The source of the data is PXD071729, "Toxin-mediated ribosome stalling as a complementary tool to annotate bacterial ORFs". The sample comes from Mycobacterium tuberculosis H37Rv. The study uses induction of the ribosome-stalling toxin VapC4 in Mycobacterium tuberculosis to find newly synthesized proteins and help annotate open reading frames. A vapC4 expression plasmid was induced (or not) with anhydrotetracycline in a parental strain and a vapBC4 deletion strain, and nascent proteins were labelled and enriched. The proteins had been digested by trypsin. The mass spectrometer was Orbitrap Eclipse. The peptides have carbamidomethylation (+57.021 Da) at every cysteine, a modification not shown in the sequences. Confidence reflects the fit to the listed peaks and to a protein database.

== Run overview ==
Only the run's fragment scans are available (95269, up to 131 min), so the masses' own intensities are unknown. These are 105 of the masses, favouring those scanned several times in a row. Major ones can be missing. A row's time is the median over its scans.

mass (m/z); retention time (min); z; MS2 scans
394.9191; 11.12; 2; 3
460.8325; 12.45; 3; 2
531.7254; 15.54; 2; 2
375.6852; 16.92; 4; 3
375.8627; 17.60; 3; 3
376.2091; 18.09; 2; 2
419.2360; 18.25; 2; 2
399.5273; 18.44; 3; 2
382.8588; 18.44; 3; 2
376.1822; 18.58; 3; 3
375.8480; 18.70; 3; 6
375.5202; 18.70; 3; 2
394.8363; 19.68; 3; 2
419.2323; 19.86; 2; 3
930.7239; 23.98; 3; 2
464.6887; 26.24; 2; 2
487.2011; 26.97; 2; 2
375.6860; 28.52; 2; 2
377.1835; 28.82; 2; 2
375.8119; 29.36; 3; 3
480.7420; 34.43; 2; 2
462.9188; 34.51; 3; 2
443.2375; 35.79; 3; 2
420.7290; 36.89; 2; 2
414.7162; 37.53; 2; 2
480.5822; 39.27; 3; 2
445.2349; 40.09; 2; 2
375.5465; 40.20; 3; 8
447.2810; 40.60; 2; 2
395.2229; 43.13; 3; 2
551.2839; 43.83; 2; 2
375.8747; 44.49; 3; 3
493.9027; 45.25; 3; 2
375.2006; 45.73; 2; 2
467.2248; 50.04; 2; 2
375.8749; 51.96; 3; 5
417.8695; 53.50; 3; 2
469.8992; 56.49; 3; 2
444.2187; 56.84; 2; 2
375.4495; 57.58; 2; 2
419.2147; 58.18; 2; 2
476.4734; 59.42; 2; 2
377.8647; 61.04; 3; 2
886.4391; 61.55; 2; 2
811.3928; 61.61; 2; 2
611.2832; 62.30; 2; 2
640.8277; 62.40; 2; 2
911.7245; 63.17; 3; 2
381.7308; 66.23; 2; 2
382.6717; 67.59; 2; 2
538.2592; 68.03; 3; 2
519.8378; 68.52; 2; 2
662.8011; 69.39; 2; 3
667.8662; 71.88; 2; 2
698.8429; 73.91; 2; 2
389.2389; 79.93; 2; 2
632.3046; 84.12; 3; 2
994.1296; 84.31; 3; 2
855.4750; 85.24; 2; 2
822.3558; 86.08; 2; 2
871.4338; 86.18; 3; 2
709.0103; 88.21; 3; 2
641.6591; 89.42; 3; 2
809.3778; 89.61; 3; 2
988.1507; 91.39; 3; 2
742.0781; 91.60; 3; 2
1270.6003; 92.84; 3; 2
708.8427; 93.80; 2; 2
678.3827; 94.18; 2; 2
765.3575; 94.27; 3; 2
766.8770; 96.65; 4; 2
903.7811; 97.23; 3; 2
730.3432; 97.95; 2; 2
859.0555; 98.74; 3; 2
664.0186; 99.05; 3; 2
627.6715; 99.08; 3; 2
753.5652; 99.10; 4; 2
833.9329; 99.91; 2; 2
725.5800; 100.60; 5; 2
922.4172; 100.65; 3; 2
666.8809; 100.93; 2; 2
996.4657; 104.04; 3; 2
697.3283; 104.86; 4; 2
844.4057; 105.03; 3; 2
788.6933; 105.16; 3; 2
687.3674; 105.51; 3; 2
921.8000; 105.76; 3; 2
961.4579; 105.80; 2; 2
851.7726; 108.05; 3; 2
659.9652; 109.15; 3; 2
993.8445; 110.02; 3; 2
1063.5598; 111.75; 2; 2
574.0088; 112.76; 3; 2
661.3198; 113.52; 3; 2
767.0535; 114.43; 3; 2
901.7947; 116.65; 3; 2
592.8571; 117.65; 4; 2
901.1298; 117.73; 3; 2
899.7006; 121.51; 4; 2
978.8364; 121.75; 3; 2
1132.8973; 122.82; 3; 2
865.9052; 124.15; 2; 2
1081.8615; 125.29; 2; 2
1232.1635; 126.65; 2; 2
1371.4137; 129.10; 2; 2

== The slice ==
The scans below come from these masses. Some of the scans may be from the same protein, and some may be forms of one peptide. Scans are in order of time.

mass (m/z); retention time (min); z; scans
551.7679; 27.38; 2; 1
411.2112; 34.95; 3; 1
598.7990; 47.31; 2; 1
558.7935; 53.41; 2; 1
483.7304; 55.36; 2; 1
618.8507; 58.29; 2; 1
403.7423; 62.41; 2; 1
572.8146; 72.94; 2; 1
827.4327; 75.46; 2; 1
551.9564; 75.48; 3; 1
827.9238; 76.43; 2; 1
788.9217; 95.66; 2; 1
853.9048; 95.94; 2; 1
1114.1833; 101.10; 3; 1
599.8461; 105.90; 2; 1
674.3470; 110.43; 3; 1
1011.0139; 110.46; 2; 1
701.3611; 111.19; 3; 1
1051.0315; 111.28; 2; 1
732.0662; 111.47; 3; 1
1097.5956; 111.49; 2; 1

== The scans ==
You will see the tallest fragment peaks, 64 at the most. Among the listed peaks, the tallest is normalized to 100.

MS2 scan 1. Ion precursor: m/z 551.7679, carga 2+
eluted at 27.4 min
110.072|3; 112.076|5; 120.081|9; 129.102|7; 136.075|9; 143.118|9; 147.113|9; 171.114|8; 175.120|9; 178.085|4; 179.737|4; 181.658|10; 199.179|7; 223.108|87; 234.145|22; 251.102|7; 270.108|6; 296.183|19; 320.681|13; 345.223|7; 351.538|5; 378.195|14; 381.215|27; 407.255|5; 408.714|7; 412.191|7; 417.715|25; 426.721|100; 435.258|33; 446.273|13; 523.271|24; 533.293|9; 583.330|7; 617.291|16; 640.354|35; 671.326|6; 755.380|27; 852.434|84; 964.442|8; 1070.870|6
What each peak is: 426.721: y8^2 | 223.108: a2 | 852.434: y8 | 640.354: y6 | 755.380: y7 | 417.715: y8-18^2 | 378.195: y7^2 | 320.681: y6^2 | 446.273: y4 | 143.118: internal AV-28 | 136.075: imm Y | 175.120: y1 | 171.114: internal AV | 251.102: b2 | 583.330: y5 | 345.223: y3 | 270.108: internal PDG | 110.072: imm H
Shortlist:
1. SYPDGHTAVR 99%
From: Trehalose import ATP-binding protein SugC (sugC, P9WQI3)

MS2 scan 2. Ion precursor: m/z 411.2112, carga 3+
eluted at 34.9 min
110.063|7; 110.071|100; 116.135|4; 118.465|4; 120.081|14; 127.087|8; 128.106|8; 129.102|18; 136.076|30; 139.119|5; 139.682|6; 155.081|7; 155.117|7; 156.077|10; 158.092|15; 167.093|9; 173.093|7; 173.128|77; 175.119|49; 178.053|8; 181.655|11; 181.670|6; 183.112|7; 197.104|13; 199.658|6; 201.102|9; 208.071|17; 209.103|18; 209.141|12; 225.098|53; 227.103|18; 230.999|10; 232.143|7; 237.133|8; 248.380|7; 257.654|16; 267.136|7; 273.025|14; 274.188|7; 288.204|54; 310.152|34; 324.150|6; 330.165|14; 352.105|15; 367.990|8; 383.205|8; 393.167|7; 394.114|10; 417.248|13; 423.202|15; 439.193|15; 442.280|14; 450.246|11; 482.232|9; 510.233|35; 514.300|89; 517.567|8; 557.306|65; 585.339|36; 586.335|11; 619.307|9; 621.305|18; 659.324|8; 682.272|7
What each peak is: 110.071: imm H | 514.300: y4 | 288.204: y2 | 225.098: b2 | 175.119: y1 | 585.339: y5 | 510.233: b5 | 227.103: internal PE | 209.103: internal AH | 257.654: y4^2 | 423.202: internal HVDA | 439.193: b4 | 158.092: y1-17 | 417.248: y3 | 197.104: a2 | 324.150: b6^2
Shortlist:
1. SHVDAHAPELR 99%
From: Uncharacterized protein Rv1509 (Rv1509, P9WLW3)

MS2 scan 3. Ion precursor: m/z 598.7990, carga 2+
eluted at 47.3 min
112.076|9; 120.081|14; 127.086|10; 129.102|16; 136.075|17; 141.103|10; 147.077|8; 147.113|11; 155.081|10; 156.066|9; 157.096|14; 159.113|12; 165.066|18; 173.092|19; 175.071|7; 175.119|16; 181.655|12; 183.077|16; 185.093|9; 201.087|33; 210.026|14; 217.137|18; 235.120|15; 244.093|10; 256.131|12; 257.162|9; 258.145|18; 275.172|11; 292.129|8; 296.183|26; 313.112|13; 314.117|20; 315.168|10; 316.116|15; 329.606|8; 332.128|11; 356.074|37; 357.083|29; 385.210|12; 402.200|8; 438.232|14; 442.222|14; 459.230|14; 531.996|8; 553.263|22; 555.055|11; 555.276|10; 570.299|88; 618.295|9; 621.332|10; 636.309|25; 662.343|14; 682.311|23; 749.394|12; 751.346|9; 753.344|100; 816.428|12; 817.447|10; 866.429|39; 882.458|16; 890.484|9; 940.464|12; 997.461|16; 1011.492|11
What each peak is: 636.309: y7 | 749.394: y8 | 244.093: b3-18 | 315.168: y4 | 555.276: y12^2 | 618.295: y7-18 | 147.077: y2 | 402.200: y5 | 175.071: b2
Shortlist:
1. SSSSVIPHSPAAG 90%
From: Uncharacterized protein (Rv2348c, P95244)
Probably co-isolated: EAMIAEDYQK (2+, m/z 599.28): 147.113: y1 | 201.087: b2 | 275.172: y2 | 332.128: b3 | 438.232: y3 | 553.263: y4 | 753.344: y6 | 866.429: y7 | 997.461: y8

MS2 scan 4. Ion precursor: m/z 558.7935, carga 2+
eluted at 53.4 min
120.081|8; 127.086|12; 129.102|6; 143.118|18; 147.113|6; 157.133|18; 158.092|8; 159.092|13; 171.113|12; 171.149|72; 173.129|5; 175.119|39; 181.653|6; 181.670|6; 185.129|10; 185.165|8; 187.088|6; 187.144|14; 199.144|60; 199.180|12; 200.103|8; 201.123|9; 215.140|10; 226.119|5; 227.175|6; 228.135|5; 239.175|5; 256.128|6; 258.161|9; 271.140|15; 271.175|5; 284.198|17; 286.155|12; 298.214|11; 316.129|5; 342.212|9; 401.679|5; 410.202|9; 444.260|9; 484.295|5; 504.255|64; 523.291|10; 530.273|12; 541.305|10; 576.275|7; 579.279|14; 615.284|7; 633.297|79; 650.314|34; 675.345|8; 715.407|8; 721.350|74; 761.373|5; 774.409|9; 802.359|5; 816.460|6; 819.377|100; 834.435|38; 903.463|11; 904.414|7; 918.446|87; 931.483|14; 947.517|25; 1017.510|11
What each peak is: 819.377: y7 | 918.446: y8 | 633.297: y6 | 171.149: a2 | 504.255: y5 | 199.144: b2 | 175.119: y1 | 159.092: imm W | 286.155: internal VW | 298.214: b3 | 1017.510: y9 | 258.161: internal VW-28 | 158.092: y1-17 | 615.284: y6-18 | 401.679: y7-17^2 | 316.129: internal WE | 802.359: y7-17 | 484.295: b4
Shortlist:
1. VVVWEGSANR 99%
From: Putative cytochrome P450 126 (cyp126, P9WPN9)

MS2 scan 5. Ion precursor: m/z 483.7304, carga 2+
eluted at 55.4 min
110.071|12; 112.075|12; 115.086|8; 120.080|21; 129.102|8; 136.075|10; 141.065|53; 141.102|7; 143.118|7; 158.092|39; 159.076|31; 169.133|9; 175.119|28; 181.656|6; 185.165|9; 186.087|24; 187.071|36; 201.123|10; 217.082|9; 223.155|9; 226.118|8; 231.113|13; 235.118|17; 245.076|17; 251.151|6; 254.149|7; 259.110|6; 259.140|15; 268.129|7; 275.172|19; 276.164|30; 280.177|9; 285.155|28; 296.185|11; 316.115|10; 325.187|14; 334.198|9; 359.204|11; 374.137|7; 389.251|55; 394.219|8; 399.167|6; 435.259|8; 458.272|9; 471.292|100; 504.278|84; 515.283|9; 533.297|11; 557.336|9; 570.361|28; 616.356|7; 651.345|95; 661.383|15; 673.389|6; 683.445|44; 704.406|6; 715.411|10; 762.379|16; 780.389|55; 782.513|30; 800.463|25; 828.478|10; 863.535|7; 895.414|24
What each peak is: 651.345: y5 | 504.278: y4 | 389.251: y3 | 780.389: y6 | 158.092: y1-17 | 187.071: b2 | 159.076: a2 | 276.164: y2 | 175.119: y1 | 895.414: y7 | 120.080: imm F | 245.076: internal DE | 762.379: y6-18 | 259.140: y2-17 | 316.115: b3 | 217.082: internal DE-28
Shortlist:
1. ADEFDITR 99%
From: Putative cytochrome P450 126 (cyp126, P9WPN9)
Probably co-isolated: NAVIVPVGAK (2+, m/z 484.30): 186.087: b2 | 275.172: y3 | 285.155: b3 | 471.292: y5 | 570.361: y6 | 683.445: y7 | 782.513: y8

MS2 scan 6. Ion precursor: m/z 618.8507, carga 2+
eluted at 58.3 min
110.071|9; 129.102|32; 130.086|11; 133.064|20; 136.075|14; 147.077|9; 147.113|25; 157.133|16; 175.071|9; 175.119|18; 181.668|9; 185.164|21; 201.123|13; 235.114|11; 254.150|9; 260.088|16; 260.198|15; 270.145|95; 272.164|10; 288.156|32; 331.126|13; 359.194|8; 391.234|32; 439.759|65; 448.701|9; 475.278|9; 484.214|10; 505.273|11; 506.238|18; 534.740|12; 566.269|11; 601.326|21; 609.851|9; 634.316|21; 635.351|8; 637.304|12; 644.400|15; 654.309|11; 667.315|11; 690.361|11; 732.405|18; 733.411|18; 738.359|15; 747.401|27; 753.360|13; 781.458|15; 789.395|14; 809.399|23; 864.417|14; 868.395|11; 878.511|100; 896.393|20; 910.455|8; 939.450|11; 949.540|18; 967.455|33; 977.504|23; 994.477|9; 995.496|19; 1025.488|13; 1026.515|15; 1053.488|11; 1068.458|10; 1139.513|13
What each peak is: 878.511: y8 | 270.145: b3-18 | 439.759: y8^2 | 391.234: y7^2 | 129.102: y1-18 | 288.156: b3 | 147.113: y1 | 977.504: b10 | 949.540: y9 | 506.238: internal PHEAA | 644.400: y6 | 260.198: y2 | 781.458: y7 | 864.417: b9 | 201.123: internal SL | 130.086: y1-17 | 475.278: y9^2 | 175.071: b2 | 609.851: prec-18^2 | 110.071: imm H | 147.077: a2 | 359.194: b4
Shortlist:
1. SSLAPHEAALLK 99%
From: Oxidative stress regulator AosR (aosR, P9WM25)

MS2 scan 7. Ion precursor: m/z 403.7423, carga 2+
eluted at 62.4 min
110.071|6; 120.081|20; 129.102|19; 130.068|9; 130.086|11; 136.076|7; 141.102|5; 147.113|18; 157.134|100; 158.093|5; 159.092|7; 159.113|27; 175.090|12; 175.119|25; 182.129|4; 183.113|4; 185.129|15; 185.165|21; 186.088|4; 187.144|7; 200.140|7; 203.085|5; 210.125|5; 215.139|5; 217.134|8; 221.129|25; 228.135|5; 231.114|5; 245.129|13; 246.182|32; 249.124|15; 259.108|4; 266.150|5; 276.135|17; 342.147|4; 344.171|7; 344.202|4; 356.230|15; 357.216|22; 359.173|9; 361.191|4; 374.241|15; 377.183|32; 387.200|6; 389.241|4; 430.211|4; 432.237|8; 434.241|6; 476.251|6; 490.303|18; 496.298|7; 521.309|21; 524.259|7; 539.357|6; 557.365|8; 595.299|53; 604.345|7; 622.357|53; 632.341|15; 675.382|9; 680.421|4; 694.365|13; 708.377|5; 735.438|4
What each peak is: 157.134: a2 | 622.357: y5 | 246.182: y2 | 377.183: internal TFQ | 357.216: y3-17 | 521.309: y4 | 120.081: imm F | 129.102: y1-18 | 147.113: y1 | 356.230: y3-18 | 374.241: y3 | 185.129: b2 | 130.086: y1-17 | 359.173: internal TFQ-18 | 604.345: y5-18 | 476.251: internal TFQV | 735.438: y6
Shortlist:
1. ALTFQVK 99%
From: Trehalose import ATP-binding protein SugC (sugC, P9WQI3)

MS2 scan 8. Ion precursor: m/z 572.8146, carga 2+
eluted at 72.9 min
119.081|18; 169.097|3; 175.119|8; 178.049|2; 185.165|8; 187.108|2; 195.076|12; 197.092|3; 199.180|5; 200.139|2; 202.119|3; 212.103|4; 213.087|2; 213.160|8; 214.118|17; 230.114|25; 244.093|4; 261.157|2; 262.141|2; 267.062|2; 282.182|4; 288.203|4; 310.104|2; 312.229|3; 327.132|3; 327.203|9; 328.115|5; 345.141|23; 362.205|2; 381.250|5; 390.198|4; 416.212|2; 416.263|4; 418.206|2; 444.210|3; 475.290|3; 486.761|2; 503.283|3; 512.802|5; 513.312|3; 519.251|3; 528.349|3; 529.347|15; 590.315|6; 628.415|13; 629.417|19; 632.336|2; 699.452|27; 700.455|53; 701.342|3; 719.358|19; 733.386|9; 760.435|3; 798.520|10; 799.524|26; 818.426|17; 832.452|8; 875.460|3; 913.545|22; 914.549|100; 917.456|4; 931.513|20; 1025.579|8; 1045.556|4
What each peak is: 931.513: y9 | 719.358: y7 | 818.426: y8 | 214.118: b2 | 327.203: b3 | 590.315: y6 | 390.198: y4 | 1045.556: y10 | 197.092: b2-17 | 701.342: y7-18 | 503.283: y5 | 262.141: y2
Shortlist:
1. VNLVESLGADK 99%
From: Trehalose import ATP-binding protein SugC (sugC, P9WQI3)
Probably co-isolated: TQDVAVLQLR (2+, m/z 571.83): 175.119: y1 | 230.114: b2 | 288.203: y2 | 345.141: b3 | 416.263: y3 | 444.210: b4 | 529.347: y4 | 628.415: y5 | 699.452: y6 | 798.520: y7 | 913.545: y8

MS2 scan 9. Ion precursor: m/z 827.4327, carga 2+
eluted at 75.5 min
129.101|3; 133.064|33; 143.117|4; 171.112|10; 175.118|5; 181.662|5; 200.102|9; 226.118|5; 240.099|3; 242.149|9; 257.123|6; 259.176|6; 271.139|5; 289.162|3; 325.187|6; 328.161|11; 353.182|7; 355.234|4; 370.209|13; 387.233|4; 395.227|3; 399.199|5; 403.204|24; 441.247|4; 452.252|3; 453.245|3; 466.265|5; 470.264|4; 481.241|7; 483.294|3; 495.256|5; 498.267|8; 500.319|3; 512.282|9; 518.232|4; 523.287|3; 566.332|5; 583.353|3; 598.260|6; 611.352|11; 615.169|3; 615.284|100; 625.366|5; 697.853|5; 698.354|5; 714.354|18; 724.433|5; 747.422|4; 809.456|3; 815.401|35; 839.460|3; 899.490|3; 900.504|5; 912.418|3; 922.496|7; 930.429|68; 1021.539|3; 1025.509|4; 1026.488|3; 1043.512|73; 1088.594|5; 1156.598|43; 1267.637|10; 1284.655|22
What each peak is: 615.284: y6 | 1043.512: y10 | 930.429: y9 | 1156.598: y11 | 815.401: y8 | 403.204: y4 | 1284.655: y12 | 714.354: y7 | 370.209: b4 | 328.161: internal AQQ | 611.352: b6 | 171.112: b2 | 1267.637: y12-17 | 242.149: b3 | 200.102: internal AQ | 498.267: b5 | 922.496: b9-18 | 353.182: b4-17 | 481.241: b5-17 | 257.123: internal QQ | 598.260: y6-17 | 698.354: y13-18^2 isotope | 399.199: y8-18^2 | 175.118: y1 | 697.853: y13-18^2 | 724.433: b7 | 271.139: internal AAQ | 518.232: y5 | 441.247: internal AQQL | 143.117: a2 | 355.234: internal QLL | 1025.509: y10-18 | 470.264: internal QLLD | 912.418: y9-18 | 483.294: internal QQLL | 289.162: y3 | 1026.488: y10-17 | 839.460: b8 | 583.353: a6
Shortlist:
1. VAAQQLLDTVPDNGGR 99%
From: Oxidative stress regulator AosR (aosR, P9WM25)

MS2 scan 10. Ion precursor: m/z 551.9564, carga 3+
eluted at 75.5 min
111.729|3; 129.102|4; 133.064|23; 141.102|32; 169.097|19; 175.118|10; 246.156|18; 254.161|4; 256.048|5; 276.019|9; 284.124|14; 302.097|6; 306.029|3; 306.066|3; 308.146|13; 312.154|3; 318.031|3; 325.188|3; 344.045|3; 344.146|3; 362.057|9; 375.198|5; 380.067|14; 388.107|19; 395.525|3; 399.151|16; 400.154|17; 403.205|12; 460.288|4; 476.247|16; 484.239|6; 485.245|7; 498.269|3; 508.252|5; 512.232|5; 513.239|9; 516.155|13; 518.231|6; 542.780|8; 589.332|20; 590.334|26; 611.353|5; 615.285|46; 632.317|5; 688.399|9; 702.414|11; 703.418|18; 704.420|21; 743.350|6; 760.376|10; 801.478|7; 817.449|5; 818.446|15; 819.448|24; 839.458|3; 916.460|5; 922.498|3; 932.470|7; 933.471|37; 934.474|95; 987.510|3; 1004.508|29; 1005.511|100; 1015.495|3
The same neutral mass as scan 9, in a different charge state and at about the same time. Shared peaks include scan 9's b5, b6, b8, y1, y4, y5 and y6.
What each peak is: 615.285: y6 | 308.146: y6^2 | 403.205: y4 | 175.118: y1 | 518.231: y5 | 611.353: b6 | 922.498: b9-18 | 498.269: b5 | 839.458: b8
Shortlist:
1. VAAQQLLDTVPDNGGR 90%
From: Oxidative stress regulator AosR (aosR, P9WM25)

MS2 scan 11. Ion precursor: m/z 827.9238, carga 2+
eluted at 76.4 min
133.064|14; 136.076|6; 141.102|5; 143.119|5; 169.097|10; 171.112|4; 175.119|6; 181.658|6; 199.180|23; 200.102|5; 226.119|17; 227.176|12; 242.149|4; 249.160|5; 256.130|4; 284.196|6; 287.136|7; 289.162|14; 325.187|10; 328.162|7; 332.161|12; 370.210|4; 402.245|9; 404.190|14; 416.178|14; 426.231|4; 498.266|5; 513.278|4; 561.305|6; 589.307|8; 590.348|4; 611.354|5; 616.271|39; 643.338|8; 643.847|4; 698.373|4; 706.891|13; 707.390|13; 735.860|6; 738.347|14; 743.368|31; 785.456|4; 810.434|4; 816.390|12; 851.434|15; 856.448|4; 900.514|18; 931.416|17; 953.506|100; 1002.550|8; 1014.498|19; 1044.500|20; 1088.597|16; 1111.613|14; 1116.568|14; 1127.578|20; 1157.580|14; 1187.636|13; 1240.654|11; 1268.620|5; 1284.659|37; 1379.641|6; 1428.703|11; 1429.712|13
Against scan 9, this peptide measures about 0.98 Da heavier. Shared peaks include that scan's b2, b3, b4, b5, b6, y1 and y3. Moved by the same mass: that scan's y4 to 404.190, y6 to 616.271, y8 to 816.390, y9 to 931.416, y10 to 1044.500.
What each peak is: 616.271: y6 | 1044.500: y10 | 931.416: y9 | 289.162: y3 | 404.190: y4 | 1157.580: y11 | 816.390: y8 | 328.162: internal AQQ | 175.119: y1 | 611.354: b6 | 143.119: a2 | 1268.620: y12-17 | 498.266: b5 | 370.210: b4 | 171.112: b2 | 242.149: b3
Shortlist:
1. VAAQQLLDTVPDN[Deamidated]GGR 99%
From: Oxidative stress regulator AosR (aosR, P9WM25)

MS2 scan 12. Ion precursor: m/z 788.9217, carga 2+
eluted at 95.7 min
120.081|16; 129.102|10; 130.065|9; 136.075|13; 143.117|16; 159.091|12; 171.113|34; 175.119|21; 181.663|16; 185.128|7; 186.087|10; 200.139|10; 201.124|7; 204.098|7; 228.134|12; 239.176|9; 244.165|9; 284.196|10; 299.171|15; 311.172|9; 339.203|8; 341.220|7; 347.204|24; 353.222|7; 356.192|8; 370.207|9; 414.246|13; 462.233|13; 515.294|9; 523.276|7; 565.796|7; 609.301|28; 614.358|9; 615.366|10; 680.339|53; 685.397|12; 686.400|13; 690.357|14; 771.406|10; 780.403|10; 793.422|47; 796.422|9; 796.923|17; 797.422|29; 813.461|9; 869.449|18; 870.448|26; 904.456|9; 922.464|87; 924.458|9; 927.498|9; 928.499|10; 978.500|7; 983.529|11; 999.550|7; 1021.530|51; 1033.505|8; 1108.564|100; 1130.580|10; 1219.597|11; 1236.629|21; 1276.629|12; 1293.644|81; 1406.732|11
What each peak is: 1108.564: y10 | 922.464: y8 | 1293.644: y12 | 680.339: y6 | 1021.530: y9 | 793.422: y7 | 171.113: b2 | 609.301: y5 | 347.204: y3 | 175.119: y1 | 1236.629: y11 | 120.081: imm F | 143.117: a2 | 299.171: internal IGQ | 462.233: y4 | 1276.629: y12-17 | 1406.732: y13 | 1219.597: y11-17 | 186.087: internal GQ | 284.196: b3 | 780.403: prec-17^2 | 370.207: internal AIGQ | 904.456: y8-18 | 341.220: b4 | 185.128: internal AI
Shortlist:
1. VAIGQSVELAFDTAR 99%
From: Trehalose import ATP-binding protein SugC (sugC, P9WQI3)
Probably co-isolated: AASVGSLSVPPAWAAANQAVTPAAR (3+, m/z 788.42): 414.246: y4 | 515.294: y5 | 685.397: y7 | 813.461: y8 | 927.498: y9

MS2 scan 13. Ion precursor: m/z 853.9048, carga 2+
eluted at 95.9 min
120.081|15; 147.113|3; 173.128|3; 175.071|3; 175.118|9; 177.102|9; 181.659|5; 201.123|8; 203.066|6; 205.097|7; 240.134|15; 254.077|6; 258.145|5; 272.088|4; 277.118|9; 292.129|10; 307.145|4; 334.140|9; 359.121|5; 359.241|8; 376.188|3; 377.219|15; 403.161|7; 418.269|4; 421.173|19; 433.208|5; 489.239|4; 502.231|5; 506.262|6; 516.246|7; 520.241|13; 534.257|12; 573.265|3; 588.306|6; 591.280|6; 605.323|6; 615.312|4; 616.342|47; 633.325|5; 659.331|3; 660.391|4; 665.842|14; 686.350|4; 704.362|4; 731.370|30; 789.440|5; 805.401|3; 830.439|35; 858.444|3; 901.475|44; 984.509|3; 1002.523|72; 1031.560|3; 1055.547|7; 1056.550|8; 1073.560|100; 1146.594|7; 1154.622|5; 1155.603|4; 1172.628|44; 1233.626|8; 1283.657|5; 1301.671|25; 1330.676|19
What each peak is: 1330.676: y12 | 665.842: y12^2 | 1233.626: y11 | 1146.594: y10 | 203.066: b2 | 789.440: y7 | 359.121: b4-18 | 418.269: y4 | 272.088: b3-18 | 660.391: y6 | 147.113: y1 | 1031.560: y9 | 175.071: a2
Shortlist:
1. DSSSPSDELEEITGIK 90%
From: Oxidative stress regulator AosR (aosR, P9WM25)
Probably co-isolated: LSGFEVATAVDGAEALR (2+, m/z 853.44): 175.118: y1 | 201.123: b2 | 258.145: b3 | 359.241: y3 | 534.257: b5 | 616.342: y6 | 633.325: b6 | 704.362: b7 | 731.370: y7 | 830.439: y8 | 901.475: y9 | 1002.523: y10 | 1073.560: y11 | 1172.628: y12 | 1301.671: y13

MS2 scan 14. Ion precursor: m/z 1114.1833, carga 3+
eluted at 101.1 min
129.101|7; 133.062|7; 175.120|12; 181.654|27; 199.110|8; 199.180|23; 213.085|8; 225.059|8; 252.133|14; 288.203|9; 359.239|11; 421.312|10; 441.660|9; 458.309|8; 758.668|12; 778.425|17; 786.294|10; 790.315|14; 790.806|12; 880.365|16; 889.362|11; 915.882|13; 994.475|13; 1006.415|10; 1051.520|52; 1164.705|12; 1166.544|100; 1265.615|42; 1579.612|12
What each peak is: 1166.544: y11 | 1051.520: y10 | 1265.615: y12 | 199.180: a2 | 778.425: y7 | 175.120: y1 | 359.239: y3 | 288.203: y2 | 199.110: internal PT
Shortlist:
1. LLPDFYRPDDLDDDDPTAVDGSESFNAALR selected as M+1 60%
From: Oxidative stress regulator AosR (aosR, P9WM25), if the peptide is right

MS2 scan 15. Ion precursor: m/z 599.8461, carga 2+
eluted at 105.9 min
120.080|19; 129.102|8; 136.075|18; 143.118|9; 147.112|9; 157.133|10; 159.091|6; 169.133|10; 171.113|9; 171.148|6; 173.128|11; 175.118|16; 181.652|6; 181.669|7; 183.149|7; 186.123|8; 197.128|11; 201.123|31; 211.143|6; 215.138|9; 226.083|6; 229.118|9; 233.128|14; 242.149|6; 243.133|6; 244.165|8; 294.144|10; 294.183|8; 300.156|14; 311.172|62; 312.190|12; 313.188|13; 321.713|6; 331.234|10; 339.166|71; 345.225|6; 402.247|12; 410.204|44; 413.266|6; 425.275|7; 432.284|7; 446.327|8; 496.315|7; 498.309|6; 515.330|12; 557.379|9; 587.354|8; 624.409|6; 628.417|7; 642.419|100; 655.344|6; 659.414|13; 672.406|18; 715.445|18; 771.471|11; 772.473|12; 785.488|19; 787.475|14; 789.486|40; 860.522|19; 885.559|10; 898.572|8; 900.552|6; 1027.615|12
What each peak is: 642.419: y6 | 339.166: b3 | 311.172: a3 | 410.204: b4 | 789.486: y7 | 201.123: y2-17 | 860.522: y8 | 120.080: imm F | 312.190: internal PLT | 771.471: y7-18 | 197.128: internal LT-18 | 331.234: y3 | 215.138: internal LT | 147.112: y1 | 294.183: internal PLT-18 | 129.102: y1-18 | 183.149: internal PL-28 | 496.315: internal PLTLA | 432.284: y4 | 425.275: internal PLTL | 321.713: y6^2 | 624.409: y6-18 | 226.083: b2 | 211.143: internal PL
Shortlist:
1. [Gln->pyro-Glu]-QNIAFPLTLAK 99%
From: Trehalose import ATP-binding protein SugC (sugC, P9WQI3)
Probably co-isolated: VAELLDIVGLR (2+, m/z 599.36): 171.113: b2 | 175.118: y1 | 300.156: b3 | 345.225: y3 | 557.379: y5 | 672.406: y6 | 785.488: y7 | 898.572: y8 | 1027.615: y9

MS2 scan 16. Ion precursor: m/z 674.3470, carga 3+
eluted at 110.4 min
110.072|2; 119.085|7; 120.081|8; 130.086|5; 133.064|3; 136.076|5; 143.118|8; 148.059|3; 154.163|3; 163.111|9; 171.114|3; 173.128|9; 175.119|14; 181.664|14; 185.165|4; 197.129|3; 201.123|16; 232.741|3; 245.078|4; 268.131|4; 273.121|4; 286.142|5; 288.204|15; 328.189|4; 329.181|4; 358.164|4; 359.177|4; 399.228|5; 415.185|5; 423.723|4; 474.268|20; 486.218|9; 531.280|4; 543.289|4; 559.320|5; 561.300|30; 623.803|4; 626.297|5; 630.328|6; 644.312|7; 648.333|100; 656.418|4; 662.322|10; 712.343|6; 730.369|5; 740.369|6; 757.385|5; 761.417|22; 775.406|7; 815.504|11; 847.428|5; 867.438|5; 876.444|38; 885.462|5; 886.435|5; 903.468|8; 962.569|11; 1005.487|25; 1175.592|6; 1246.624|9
What each peak is: 648.333: y6 | 876.444: y8 | 561.300: y5 | 1005.487: y9 | 761.417: y7 | 474.268: y4 | 201.123: internal IS | 288.204: y2 | 175.119: y1 | 662.322: b6 | 1246.624: y12 | 173.128: internal IS-28 | 903.468: b9 | 143.118: internal GL-28 | 775.406: b7 | 644.312: b6-18 | 630.328: y6-18 | 1175.592: y11 | 886.435: b9-17 | 399.228: b4-18 | 286.142: b3-18 | 415.185: internal GLED | 359.177: internal LNM | 358.164: internal LED | 531.280: b5 | 543.289: y5-18 | 329.181: internal TLN | 245.078: internal ED | 171.114: internal GL
Shortlist:
1. TTTLNMIAGLEDISSGELR 99%
From: Trehalose import ATP-binding protein SugC (sugC, P9WQI3)

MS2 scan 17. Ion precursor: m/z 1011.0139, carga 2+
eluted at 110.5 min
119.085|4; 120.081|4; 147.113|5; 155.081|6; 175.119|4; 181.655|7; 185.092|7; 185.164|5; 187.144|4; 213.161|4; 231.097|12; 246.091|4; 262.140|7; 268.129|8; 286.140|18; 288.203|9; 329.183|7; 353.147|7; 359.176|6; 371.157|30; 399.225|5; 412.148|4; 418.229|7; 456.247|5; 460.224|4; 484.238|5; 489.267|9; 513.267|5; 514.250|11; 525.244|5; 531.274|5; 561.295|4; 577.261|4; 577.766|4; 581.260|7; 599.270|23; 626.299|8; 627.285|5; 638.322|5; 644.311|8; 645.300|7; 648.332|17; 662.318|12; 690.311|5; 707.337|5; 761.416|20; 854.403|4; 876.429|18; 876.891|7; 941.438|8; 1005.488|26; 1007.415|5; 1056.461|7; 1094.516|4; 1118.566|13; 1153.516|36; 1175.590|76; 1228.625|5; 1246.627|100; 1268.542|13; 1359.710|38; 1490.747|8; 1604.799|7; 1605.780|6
The same neutral mass as scan 16, in a different charge state and at about the same time. Shared peaks include scan 16's y1, y2, y5, y6, y7, y9, y11 and y12.
What each peak is: 1246.627: y12 | 1175.590: y11 | 1359.710: y13 | 1005.488: y9 | 761.416: y7 | 286.140: b3-18 | 648.332: y6 | 1118.566: y10 | 662.318: b6 | 514.250: b5-17 | 288.203: y2 | 644.311: b6-18 | 1490.747: y14 | 1604.799: b16 | 185.092: b2-18 | 329.183: internal TLN | 359.176: internal LNM | 531.274: b5 | 399.225: b4-18 | 513.267: b5-18 | 1228.625: y12-18 | 175.119: y1 | 561.295: y5 | 460.224: internal TLNM | 246.091: internal NM
Shortlist:
1. TTTLNMIAGLEDISSGELR 99%
From: Trehalose import ATP-binding protein SugC (sugC, P9WQI3)

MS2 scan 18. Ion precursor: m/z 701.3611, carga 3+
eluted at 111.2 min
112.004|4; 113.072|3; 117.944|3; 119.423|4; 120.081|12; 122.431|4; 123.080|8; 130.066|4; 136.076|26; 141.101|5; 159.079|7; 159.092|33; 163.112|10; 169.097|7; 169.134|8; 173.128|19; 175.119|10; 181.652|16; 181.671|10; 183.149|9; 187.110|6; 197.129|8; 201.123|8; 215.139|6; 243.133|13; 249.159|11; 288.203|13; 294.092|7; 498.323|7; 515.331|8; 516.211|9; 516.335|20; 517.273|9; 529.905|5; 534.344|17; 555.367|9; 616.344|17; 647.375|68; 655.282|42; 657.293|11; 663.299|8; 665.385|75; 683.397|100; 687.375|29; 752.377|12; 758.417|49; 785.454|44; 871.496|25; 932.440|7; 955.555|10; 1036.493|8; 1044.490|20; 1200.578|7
What each peak is: 758.417: y7 | 159.092: imm W | 687.375: y6 | 871.496: y8 | 1044.490: b10 | 616.344: y5 | 243.133: b2 | 288.203: y2 | 175.119: y1 | 517.273: y4 | 215.139: a2
Shortlist:
1. LELTESDANAWIAAVNDLR selected as M+1 99%
From: Oxidative stress regulator AosR (aosR, P9WM25)

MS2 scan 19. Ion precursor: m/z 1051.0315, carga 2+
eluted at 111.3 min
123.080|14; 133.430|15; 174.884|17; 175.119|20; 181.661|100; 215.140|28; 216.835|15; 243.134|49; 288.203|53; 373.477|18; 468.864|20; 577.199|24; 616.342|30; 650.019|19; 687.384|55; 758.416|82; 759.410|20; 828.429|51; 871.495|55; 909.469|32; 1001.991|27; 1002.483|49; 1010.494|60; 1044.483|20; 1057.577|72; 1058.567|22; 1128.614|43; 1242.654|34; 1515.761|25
What each peak is: 758.416: y7 | 1057.577: y9 | 687.384: y6 | 871.495: y8 | 288.203: y2 | 243.134: b2 | 1128.614: y10 | 1242.654: y11 | 616.342: y5 | 215.140: a2 | 1515.761: y14 | 175.119: y1 | 1044.483: b10
Shortlist:
1. LELTESDANAWIAAVNDLR 99%
From: Oxidative stress regulator AosR (aosR, P9WM25)

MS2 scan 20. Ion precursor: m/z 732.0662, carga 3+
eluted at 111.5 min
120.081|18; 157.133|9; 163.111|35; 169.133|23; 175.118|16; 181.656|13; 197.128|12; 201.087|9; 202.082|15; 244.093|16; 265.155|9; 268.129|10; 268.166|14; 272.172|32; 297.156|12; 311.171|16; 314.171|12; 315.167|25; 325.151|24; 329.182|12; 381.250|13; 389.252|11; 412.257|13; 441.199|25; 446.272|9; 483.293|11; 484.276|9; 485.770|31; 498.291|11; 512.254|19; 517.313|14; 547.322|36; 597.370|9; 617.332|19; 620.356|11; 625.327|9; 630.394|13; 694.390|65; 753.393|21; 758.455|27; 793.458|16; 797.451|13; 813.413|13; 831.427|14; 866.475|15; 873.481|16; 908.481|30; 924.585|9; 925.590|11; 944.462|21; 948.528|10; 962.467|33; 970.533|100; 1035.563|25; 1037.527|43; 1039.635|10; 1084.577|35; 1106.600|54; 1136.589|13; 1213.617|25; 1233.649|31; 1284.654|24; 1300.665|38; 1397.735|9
What each peak is: 970.533: y8 | 1084.577: y9 | 485.770: y8^2 | 758.455: y6 | 1213.617: y10 | 315.167: b3 | 1284.654: y11 | 175.118: y1 | 873.481: y7 | 202.082: b2 | 517.313: y4 | 630.394: y5 | 797.451: b9 | 314.171: internal LAE | 297.156: b3-18 | 329.182: internal SIAG | 389.252: y3 | 1397.735: y12
Shortlist:
1. NSIAGGLLALAENPDQLQTLR 99%
From: Putative cytochrome P450 126 (cyp126, P9WPN9)

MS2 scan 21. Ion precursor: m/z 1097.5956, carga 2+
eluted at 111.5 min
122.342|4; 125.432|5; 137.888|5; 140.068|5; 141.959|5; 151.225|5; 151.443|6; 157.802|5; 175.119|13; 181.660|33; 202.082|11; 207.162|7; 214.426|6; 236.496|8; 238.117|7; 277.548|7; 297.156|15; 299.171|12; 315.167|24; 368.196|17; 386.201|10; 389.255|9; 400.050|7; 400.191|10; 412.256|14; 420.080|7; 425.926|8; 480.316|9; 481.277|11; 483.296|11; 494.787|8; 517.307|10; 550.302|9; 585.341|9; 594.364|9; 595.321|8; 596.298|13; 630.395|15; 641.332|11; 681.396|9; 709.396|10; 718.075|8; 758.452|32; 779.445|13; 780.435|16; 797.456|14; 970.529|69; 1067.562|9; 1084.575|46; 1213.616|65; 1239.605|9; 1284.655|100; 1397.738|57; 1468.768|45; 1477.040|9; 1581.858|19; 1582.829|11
Same neutral mass as scan 20, at another charge and at about the same time. Shared peaks include scan 20's y4, y5, y6, y8, y9, y10, y11 and y12.
What each peak is: 1284.655: y11 | 970.529: y8 | 1213.616: y10 | 1397.738: y12 | 1084.575: y9 | 1468.768: y13 | 758.452: y6 | 315.167: b3 | 1581.858: y14 | 368.196: b4-18 | 780.435: b9-17 | 297.156: b3-18 | 630.395: y5 | 797.456: b9 | 175.119: y1 | 779.445: b9-18 | 596.298: b7-17 | 299.171: internal IAGG | 202.082: b2 | 517.307: y4 | 709.396: b8-17 | 386.201: b4 | 389.255: y3 | 1067.562: y9-17 | 595.321: b7-18
Shortlist:
1. NSIAGGLLALAENPDQLQTLR 99%
From: Putative cytochrome P450 126 (cyp126, P9WPN9)

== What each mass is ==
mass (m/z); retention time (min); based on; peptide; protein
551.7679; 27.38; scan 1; SYPDGHTAVR; sugC
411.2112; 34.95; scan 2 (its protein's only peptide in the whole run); SHVDAHAPELR; Rv1509 (rests on one peptide)
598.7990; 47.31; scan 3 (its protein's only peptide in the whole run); SSSSVIPHSPAAG; Uncharacterized protein (P95244) (rests on one peptide)
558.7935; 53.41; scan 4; VVVWEGSANR; cyp126
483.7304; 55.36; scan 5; ADEFDITR; cyp126
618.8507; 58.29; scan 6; SSLAPHEAALLK; aosR
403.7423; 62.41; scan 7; ALTFQVK; sugC
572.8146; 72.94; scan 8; VNLVESLGADK; sugC
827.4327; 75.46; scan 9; VAAQQLLDTVPDNGGR; aosR
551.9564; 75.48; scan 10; VAAQQLLDTVPDNGGR; aosR
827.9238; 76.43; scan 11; VAAQQLLDTVPDN[Deamidated]GGR; aosR
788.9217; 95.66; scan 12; VAIGQSVELAFDTAR; sugC
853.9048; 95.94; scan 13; DSSSPSDELEEITGIK; aosR
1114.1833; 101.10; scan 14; LLPDFYRPDDLDDDDPTAVDGSESFNAALR selected as M+1 (uncertain); aosR, if the peptide is right
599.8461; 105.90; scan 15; [Gln->pyro-Glu]-QNIAFPLTLAK; sugC
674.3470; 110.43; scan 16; TTTLNMIAGLEDISSGELR; sugC
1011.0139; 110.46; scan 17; TTTLNMIAGLEDISSGELR; sugC
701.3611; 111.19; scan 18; LELTESDANAWIAAVNDLR selected as M+1; aosR
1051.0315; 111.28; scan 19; LELTESDANAWIAAVNDLR; aosR
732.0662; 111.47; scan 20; NSIAGGLLALAENPDQLQTLR; cyp126
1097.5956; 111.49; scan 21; NSIAGGLLALAENPDQLQTLR; cyp126

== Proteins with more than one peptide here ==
- Scans 1, 7, 8, 12, 15, 16 and 17: 6 peptides of Trehalose import ATP-binding protein SugC (sugC, P9WQI3). These scans cover residues 12-21, 44-62, 95-105, 301-318 and 361-375 of its 393 residues.
- Scans 4, 5, 20 and 21: 3 peptides of Putative cytochrome P450 126 (cyp126, P9WPN9). These scans cover residues 260-280, 324-333 and 341-348 of its 414 residues.
- Scans 6, 9, 10, 11, 13, 18 and 19: 4 peptides of Oxidative stress regulator AosR (aosR, P9WM25). These scans cover residues 39-50, 64-79 and 136-170 of its 218 residues. Scan 14 may belong here too.